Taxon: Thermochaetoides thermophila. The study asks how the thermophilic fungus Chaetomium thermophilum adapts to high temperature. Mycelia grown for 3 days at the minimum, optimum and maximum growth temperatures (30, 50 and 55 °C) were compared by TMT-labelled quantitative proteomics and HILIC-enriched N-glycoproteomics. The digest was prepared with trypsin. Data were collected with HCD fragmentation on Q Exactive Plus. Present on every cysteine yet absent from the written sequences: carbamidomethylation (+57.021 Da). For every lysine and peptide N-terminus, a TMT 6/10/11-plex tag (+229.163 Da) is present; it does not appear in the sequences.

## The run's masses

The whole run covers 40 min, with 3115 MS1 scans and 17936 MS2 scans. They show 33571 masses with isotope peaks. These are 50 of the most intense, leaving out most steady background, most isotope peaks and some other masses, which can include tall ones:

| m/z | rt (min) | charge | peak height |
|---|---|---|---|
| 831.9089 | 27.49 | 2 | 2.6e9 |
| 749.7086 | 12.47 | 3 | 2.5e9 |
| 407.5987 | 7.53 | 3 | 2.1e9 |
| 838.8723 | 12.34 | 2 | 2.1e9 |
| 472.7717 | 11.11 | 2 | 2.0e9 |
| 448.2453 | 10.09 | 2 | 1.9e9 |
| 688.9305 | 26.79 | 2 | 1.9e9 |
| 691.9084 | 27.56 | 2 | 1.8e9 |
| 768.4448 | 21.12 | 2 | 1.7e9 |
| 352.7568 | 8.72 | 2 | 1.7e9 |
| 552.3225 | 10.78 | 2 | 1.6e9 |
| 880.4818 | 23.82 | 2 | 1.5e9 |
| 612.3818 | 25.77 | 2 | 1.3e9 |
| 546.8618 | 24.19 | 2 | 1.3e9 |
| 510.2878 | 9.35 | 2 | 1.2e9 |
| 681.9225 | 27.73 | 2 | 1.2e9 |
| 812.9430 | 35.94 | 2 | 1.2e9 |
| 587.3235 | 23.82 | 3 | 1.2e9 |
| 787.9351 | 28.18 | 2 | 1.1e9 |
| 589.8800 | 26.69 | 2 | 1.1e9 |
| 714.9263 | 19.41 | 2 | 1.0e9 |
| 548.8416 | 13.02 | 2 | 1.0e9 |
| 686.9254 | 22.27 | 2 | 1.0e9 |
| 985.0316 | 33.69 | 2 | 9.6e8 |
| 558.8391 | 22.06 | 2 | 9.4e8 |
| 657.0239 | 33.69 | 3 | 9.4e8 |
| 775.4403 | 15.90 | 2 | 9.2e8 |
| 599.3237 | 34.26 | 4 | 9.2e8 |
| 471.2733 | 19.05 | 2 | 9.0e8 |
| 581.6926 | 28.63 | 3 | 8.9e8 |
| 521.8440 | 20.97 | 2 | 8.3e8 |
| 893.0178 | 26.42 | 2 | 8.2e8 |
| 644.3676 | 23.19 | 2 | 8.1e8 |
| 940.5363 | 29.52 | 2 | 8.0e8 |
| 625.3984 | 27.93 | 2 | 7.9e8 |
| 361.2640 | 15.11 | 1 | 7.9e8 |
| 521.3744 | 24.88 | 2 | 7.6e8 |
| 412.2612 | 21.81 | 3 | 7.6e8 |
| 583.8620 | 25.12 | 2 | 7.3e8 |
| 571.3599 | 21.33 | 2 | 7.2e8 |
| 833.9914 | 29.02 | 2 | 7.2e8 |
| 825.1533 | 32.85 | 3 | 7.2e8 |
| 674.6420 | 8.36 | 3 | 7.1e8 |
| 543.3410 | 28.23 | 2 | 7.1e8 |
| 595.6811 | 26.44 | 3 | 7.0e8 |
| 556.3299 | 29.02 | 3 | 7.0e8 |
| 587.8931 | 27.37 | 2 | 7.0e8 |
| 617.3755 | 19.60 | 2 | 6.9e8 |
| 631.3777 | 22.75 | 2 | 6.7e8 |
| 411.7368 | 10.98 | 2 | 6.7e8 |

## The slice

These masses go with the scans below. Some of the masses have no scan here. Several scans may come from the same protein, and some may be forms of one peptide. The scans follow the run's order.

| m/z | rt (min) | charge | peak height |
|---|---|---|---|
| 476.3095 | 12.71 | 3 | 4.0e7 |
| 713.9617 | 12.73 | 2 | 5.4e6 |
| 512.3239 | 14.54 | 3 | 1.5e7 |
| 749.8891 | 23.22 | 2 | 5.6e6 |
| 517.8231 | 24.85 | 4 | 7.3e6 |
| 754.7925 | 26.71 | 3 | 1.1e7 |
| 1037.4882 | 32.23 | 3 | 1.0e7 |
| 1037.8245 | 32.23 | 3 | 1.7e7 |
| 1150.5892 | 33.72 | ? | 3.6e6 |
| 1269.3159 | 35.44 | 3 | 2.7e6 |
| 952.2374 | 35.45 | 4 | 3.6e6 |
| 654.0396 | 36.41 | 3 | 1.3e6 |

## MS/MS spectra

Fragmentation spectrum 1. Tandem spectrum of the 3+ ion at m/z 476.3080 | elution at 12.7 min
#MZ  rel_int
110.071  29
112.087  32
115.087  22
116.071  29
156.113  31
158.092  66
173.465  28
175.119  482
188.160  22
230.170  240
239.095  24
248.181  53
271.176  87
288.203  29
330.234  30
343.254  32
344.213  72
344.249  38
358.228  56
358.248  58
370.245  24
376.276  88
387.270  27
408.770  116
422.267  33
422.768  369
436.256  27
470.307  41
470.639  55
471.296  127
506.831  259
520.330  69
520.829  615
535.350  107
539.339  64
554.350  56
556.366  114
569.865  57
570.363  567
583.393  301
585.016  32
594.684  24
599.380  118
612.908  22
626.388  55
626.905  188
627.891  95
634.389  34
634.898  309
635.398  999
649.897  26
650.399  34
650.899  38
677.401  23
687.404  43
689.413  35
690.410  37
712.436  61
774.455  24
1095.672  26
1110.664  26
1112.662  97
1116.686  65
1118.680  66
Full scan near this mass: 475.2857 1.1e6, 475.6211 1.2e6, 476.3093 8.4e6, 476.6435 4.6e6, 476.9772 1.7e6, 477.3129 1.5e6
Matched peaks: 112.087 = immonium R-NH3, 158.092 = y1-NH3, 175.119 = y1, 230.170 = intact tag, 271.176 = y2-NH3, 288.203 = y2, 330.234 = a1, 358.228 = b1, 358.248 = b2 2+, 370.245 = y3-NH3, 387.270 = y3, 422.768 = b3 2+, 470.307 = prec-H2O 3+, 470.639 = prec-NH3 3+, 471.296 = b4 2+, 520.829 = b5 2+, 535.350 = y7 2+, 570.363 = b6 2+, 583.393 = y5, 626.905 = b7 2+, 712.436 = y6
Candidate: QKEPVVLR [99%]
From: Presequence protease, mitochondrial (CTHT_0066280, G0SGG8, Chaetomium thermophilum)

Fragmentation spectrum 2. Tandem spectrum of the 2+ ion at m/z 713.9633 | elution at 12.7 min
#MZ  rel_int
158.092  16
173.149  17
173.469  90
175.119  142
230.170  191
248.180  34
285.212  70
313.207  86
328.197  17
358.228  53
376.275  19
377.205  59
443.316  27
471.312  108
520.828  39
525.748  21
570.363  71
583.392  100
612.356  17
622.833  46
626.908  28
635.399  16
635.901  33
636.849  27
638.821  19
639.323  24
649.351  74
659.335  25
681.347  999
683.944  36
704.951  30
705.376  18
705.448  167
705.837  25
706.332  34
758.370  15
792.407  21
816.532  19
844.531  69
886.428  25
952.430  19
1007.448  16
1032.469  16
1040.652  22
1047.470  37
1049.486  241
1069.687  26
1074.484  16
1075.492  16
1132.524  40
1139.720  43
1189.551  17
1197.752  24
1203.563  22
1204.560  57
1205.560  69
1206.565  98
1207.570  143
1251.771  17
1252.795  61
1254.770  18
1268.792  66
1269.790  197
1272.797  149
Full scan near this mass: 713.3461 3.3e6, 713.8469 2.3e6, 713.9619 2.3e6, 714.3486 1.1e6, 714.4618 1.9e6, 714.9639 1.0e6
The same neutral mass as scan 1, in a different charge state and at about the same time. The peaks in common include scan 1's b1, b5 2+, b6 2+, b7 2+, y1 and y5.
Matched peaks: 158.092 = y1-NH3, 175.119 = y1, 230.170 = intact tag, 358.228 = b1, 520.828 = b5 2+, 570.363 = b6 2+, 583.392 = y5, 626.908 = b7 2+, 704.951 = prec-H2O 2+, 705.448 = prec-NH3 2+, 816.532 = a3, 844.531 = b3, 1040.652 = b5, 1069.687 = y7, 1139.720 = b6, 1252.795 = b7
Candidate: QKEPVVLR [95%]
From: Presequence protease, mitochondrial (CTHT_0066280, G0SGG8, Chaetomium thermophilum)
Probable co-eluting peptide: M[Oxidation]PCSTQMGLR, 2+, precursor 713.35. Ions: 705.376 = y6, 792.407 = y7, 952.430 = y8, 1049.486 = y9

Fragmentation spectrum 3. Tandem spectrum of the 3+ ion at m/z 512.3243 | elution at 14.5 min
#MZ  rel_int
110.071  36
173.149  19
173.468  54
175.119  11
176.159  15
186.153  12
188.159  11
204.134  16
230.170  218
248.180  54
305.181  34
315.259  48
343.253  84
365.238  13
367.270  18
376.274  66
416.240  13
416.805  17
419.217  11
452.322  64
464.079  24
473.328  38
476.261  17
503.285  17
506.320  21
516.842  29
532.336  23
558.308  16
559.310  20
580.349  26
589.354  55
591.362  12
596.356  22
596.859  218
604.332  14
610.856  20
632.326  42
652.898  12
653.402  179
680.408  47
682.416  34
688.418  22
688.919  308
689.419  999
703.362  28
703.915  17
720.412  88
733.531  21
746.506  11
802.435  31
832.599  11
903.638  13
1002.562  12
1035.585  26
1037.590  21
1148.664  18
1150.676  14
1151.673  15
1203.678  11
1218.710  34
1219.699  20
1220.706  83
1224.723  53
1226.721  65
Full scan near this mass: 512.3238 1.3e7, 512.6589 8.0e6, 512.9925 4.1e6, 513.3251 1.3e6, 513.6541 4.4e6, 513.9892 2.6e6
Matched peaks: 230.170 = intact tag, 315.259 = a1, 343.253 = b1, 367.270 = y2 2+, 376.274 = y1, 416.805 = y3 2+, 452.322 = y4 2+, 503.285 = b2, 506.320 = prec-H2O 3+, 516.842 = y5 2+, 580.349 = b6 2+, 596.859 = y6 2+, 604.332 = a3, 632.326 = b3, 703.362 = b4, 733.531 = y2, 802.435 = b5, 832.599 = y3, 903.638 = y4
Candidate: ICEAVKK [99%]
From: 2-isopropylmalate synthase (CTHT_0012270, G0S142, Chaetomium thermophilum)

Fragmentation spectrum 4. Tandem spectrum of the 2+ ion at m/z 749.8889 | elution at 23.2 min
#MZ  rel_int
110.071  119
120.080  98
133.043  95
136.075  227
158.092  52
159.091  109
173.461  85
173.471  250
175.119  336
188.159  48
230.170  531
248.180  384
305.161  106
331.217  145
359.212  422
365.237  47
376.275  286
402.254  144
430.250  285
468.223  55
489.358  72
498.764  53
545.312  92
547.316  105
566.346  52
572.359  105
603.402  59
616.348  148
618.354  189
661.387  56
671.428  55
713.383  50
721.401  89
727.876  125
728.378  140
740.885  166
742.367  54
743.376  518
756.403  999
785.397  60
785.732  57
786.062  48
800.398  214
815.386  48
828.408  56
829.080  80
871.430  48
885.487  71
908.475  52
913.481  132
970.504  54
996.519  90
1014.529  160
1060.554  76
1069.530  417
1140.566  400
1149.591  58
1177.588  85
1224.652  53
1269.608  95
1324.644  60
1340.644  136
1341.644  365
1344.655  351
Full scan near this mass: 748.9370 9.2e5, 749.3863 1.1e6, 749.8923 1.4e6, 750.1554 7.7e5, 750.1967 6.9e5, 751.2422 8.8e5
Matched peaks: 120.080 = immonium F, 136.075 = immonium Y, 158.092 = y1-NH3, 175.119 = y1, 230.170 = intact tag, 305.161 = y2-NH3, 331.217 = a1, 359.212 = b1, 402.254 = a2, 430.250 = b2, 468.223 = y3-NH3, 740.885 = prec-H2O 2+, 743.376 = b5, 756.403 = y6, 800.398 = b6, 871.430 = y7, 885.487 = a7, 913.481 = b7, 996.519 = b8-H2O, 1014.529 = b8, 1069.530 = y9, 1140.566 = y10, 1149.591 = a9, 1177.588 = b9
Candidate: EAPTN[Deamidated]GLTYFR [99%]
From: Presequence protease, mitochondrial (CTHT_0066280, G0SGG8, Chaetomium thermophilum)

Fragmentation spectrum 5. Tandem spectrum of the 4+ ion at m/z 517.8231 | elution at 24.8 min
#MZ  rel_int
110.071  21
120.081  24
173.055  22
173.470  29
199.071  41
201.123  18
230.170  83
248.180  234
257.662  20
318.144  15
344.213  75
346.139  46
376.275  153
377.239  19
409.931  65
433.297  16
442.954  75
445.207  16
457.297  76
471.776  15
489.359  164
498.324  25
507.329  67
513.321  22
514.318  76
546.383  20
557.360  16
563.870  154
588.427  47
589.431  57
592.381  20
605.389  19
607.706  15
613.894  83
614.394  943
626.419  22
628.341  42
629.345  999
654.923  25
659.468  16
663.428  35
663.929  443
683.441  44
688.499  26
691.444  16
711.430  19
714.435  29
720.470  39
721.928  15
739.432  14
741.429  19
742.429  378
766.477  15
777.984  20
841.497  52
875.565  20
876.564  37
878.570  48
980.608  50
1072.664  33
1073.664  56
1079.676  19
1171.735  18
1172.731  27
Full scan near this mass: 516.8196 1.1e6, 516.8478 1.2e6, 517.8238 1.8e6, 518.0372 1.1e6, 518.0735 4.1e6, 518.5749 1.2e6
Matched peaks: 120.081 = immonium F, 230.170 = intact tag, 344.213 = b1, 376.275 = y1, 409.931 = y6 3+, 442.954 = y7 3+, 489.359 = y2, 513.321 = prec-H2O 4+, 514.318 = b3, 614.394 = y6 2+, 629.345 = b4, 663.929 = y7 2+, 714.435 = a5, 720.470 = y8 2+, 739.432 = internal-AYFK, 742.429 = b5, 777.984 = y9 2+, 841.497 = b6
Candidate: NGIDLVAYFKLK [99%]
From: FUN14 family protein (CTHT_0022470, G0S4D9, Chaetomium thermophilum)

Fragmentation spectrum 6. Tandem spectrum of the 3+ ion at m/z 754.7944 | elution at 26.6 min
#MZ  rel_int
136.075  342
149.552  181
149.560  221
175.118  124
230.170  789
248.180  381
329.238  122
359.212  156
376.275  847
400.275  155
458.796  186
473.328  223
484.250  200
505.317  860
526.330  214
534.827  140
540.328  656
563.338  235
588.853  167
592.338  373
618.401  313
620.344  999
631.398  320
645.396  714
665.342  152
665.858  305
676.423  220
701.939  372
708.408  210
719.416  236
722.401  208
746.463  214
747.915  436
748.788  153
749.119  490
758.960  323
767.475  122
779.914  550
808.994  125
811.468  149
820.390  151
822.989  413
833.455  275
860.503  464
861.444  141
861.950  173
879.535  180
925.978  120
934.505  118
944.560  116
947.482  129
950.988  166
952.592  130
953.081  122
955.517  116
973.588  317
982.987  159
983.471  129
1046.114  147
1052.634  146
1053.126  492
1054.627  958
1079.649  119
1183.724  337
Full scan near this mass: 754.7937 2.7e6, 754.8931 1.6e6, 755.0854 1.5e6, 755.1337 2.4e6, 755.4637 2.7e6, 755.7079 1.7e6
Matched peaks: 136.075 = immonium Y, 230.170 = intact tag, 359.212 = b1, 376.275 = y1, 458.796 = b4 2+, 505.317 = y2, 540.328 = b5 2+, 588.853 = b6 2+, 618.401 = y3, 645.396 = b7 2+, 701.939 = b8 2+, 746.463 = y4, 748.788 = prec-H2O 3+, 749.119 = prec-NH3 3+, 758.960 = b9 2+, 822.989 = b10 2+, 860.503 = y5, 879.535 = b11 2+, 952.592 = y12 2+, 973.588 = y6, 1079.649 = b5, 1183.724 = y8
Candidate: ELSKYPILNQIEK [99%]
From: Protein YOP1 (CTHT_0028320, G0S7J1, Chaetomium thermophilum)

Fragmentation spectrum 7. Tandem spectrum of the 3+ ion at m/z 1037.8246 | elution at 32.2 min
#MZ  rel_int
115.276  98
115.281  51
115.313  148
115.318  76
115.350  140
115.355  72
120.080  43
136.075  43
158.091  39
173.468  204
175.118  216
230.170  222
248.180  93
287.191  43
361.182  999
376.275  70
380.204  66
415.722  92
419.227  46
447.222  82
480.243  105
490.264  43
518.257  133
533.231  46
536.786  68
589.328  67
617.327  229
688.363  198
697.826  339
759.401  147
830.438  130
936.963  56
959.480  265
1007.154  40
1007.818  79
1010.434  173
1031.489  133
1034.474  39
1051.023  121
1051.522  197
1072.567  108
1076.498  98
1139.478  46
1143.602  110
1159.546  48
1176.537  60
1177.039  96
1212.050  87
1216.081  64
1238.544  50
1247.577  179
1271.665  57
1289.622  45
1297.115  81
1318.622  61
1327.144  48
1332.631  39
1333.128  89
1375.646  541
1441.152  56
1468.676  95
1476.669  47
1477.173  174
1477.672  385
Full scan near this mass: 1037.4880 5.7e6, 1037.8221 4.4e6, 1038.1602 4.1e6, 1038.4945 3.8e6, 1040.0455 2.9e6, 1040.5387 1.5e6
Matched peaks: 120.080 = immonium F, 158.091 = y1-NH3, 175.118 = y1, 230.170 = intact tag, 287.191 = b1, 361.182 = y3, 419.227 = a2, 447.222 = b2, 490.264 = a3, 518.257 = b3, 533.231 = y5, 589.328 = a4, 617.327 = b4, 688.363 = b5, 697.826 = y12 2+, 759.401 = b6, 830.438 = b7, 936.963 = b17 2+, 959.480 = b8, 1010.434 = y9, 1031.489 = prec-H2O 3+, 1051.023 = b19 2+, 1051.522 = b19 2+ iso1, 1072.567 = b9, 1076.498 = y20 2+, 1139.478 = y10, 1143.602 = b10, 1159.546 = b21 2+, 1176.537 = y22 2+, 1177.039 = y22 2+ iso1, 1212.050 = y23 2+, 1216.081 = b22 2+, 1238.544 = y11, 1247.577 = y24 2+, 1271.665 = b11, 1289.622 = b23 2+, 1297.115 = y25 2+, 1332.631 = y26 2+, 1333.128 = y26 2+ iso1, 1375.646 = b25 2+, 1468.676 = b27 2+
Candidate: GCAVAAAELAQMAGADRVEGCLFGN[Deamidated]GER selected as M+1 [90%]
From: 2-isopropylmalate synthase (CTHT_0012270, G0S142, Chaetomium thermophilum)

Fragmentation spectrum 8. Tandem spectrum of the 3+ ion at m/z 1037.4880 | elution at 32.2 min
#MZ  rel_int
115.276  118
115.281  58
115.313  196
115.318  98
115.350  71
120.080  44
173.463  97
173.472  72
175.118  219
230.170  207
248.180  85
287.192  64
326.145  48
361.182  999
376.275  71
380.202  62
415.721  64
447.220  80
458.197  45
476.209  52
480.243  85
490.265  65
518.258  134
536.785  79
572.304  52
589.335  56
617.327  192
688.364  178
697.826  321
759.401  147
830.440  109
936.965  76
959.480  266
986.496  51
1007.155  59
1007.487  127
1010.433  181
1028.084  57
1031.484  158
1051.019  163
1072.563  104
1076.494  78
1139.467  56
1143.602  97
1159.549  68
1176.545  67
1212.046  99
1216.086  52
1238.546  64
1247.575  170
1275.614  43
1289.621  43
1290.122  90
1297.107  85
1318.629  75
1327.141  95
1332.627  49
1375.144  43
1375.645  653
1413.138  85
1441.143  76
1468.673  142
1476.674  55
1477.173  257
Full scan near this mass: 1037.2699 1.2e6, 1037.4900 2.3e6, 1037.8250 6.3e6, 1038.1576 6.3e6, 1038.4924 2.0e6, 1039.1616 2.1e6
Matched peaks: 120.080 = immonium F, 175.118 = y1, 230.170 = intact tag, 287.192 = b1, 361.182 = y3, 447.220 = b2, 458.197 = y4-H2O, 476.209 = y4, 490.265 = a3, 518.258 = b3, 589.335 = a4, 617.327 = b4, 688.364 = b5, 697.826 = y12 2+, 759.401 = b6, 830.440 = b7, 936.965 = b17 2+, 959.480 = b8, 986.496 = b18 2+, 1010.433 = y9, 1031.484 = prec-H2O 3+, 1051.019 = b19 2+, 1072.563 = b9, 1076.494 = y20 2+, 1139.467 = y10, 1143.602 = b10, 1159.549 = b21 2+, 1176.545 = y22 2+, 1212.046 = y23 2+, 1216.086 = b22 2+, 1238.546 = y11, 1247.575 = y24 2+, 1289.621 = b23 2+, 1290.122 = b23 2+ iso1, 1297.107 = y25 2+, 1332.627 = y26 2+, 1375.645 = b25 2+, 1468.673 = b27 2+
Candidate: GCAVAAAELAQMAGADRVEGCLFGN[Deamidated]GER [99%]
From: 2-isopropylmalate synthase (CTHT_0012270, G0S142, Chaetomium thermophilum)

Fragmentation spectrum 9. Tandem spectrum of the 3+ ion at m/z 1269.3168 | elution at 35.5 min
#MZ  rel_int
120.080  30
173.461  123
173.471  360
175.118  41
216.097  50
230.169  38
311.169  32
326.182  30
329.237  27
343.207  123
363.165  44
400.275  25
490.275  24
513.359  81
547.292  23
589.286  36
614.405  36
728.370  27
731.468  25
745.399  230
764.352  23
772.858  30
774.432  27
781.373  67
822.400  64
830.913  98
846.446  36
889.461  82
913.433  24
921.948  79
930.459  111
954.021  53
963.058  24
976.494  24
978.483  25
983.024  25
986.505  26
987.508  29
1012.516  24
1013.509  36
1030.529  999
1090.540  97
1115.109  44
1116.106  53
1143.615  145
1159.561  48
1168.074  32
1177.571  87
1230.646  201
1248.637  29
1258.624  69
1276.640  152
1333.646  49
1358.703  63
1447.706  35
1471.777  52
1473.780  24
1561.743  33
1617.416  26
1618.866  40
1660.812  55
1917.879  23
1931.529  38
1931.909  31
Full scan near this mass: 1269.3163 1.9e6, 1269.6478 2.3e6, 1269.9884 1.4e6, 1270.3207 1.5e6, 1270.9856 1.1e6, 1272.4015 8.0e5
Matched peaks: 120.080 = immonium F, 175.118 = y1, 216.097 = internal-SQ, 230.169 = intact tag, 326.182 = y3-NH3, 329.237 = b1, 343.207 = y3, 363.165 = internal-SQF, 400.275 = b2, 490.275 = y4, 513.359 = b3, 614.405 = b4, 728.370 = y7-NH3, 745.399 = y7, 774.432 = b5, 846.446 = y8, 889.461 = b6, 976.494 = b7, 1012.516 = y10-H2O, 1013.509 = y10-NH3, 1030.529 = y10, 1090.540 = b8, 1143.615 = y11, 1159.561 = b9-H2O, 1177.571 = b9, 1230.646 = y12, 1248.637 = a10, 1258.624 = b10-H2O, 1276.640 = b10, 1333.646 = b11, 1358.703 = y13, 1447.706 = b12, 1471.777 = y14, 1561.743 = b13, 1618.866 = y15, 1660.812 = b14
Candidate: VAITCDSNSVGNNVQALSQFLQSLPSTPASFPAR [99%]
From: Presequence protease, mitochondrial (CTHT_0066280, G0SGG8, Chaetomium thermophilum)

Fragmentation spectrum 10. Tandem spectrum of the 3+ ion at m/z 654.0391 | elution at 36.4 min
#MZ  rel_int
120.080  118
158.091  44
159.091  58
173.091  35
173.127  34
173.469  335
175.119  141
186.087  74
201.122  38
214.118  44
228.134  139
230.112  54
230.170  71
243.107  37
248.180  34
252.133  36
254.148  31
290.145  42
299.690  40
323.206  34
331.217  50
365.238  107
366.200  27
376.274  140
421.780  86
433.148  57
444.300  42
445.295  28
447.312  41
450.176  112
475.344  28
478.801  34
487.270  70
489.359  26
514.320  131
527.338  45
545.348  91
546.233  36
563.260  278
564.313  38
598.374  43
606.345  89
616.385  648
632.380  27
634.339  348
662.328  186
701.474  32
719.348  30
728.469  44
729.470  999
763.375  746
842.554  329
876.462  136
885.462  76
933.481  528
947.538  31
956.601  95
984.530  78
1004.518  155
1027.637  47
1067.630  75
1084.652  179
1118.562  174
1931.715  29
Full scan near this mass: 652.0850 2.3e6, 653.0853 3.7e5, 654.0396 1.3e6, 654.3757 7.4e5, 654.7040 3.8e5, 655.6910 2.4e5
Matched peaks: 158.091 = y1-NH3, 173.091 = internal-TA, 173.127 = internal-TV-CO, 175.119 = y1, 186.087 = internal-NA, 201.122 = internal-TV, 228.134 = internal-LN, 230.170 = intact tag, 243.107 = internal-NAG, 290.145 = y2, 331.217 = b1, 433.148 = y3-NH3, 444.300 = b2, 450.176 = y3, 527.338 = b3-H2O, 545.348 = b3, 546.233 = y4-NH3, 563.260 = y4, 598.374 = b4-H2O, 616.385 = b4, 662.328 = y5, 701.474 = a5, 729.470 = b5, 763.375 = y6, 842.554 = b6, 876.462 = y7, 933.481 = y8, 956.601 = b7, 1004.518 = y9, 1027.637 = b8, 1067.630 = b9-NH3, 1084.652 = b9, 1118.562 = y10
Candidate: TITALLNAGITVLCDR [99%]
From: Thymidylate kinase (CTHT_0050470, G0SD19, Chaetomium thermophilum)

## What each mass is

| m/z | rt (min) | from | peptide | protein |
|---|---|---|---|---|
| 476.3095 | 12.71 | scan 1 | QKEPVVLR | Presequence protease, mitochondrial (G0SGG8) |
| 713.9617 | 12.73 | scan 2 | QKEPVVLR | Presequence protease, mitochondrial (G0SGG8) |
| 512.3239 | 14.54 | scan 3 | ICEAVKK | 2-isopropylmalate synthase (G0S142) |
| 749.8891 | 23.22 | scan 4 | EAPTN[Deamidated]GLTYFR | Presequence protease, mitochondrial (G0SGG8) |
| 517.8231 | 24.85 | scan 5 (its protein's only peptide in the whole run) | NGIDLVAYFKLK | FUN14 family protein (G0S4D9) (rests on one peptide) |
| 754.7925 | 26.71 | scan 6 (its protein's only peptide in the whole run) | ELSKYPILNQIEK | Protein YOP1 (G0S7J1) (rests on one peptide) |
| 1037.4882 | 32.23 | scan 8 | GCAVAAAELAQMAGADRVEGCLFGN[Deamidated]GER | 2-isopropylmalate synthase (G0S142) |
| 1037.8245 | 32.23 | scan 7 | GCAVAAAELAQMAGADRVEGCLFGN[Deamidated]GER selected as M+1 | 2-isopropylmalate synthase (G0S142) |
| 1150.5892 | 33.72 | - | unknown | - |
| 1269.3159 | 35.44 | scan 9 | VAITCDSNSVGNNVQALSQFLQSLPSTPASFPAR | Presequence protease, mitochondrial (G0SGG8) |
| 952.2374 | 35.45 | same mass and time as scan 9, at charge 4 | VAITCDSNSVGNNVQALSQFLQSLPSTPASFPAR | Presequence protease, mitochondrial (G0SGG8) |
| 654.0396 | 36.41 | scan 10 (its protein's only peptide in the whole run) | TITALLNAGITVLCDR | Thymidylate kinase (G0SD19) (rests on one peptide) |

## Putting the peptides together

- Scans 1, 2, 4 and 9: 3 peptides of Presequence protease, mitochondrial (CTHT_0066280, G0SGG8, Chaetomium thermophilum). These scans cover residues 559-566, 579-589 and 775-808 of its 1011 residues.
- Scans 3, 7 and 8: 2 peptides of 2-isopropylmalate synthase (CTHT_0012270, G0S142, Chaetomium thermophilum). These scans cover residues 196-202 and 256-283 of its 614 residues.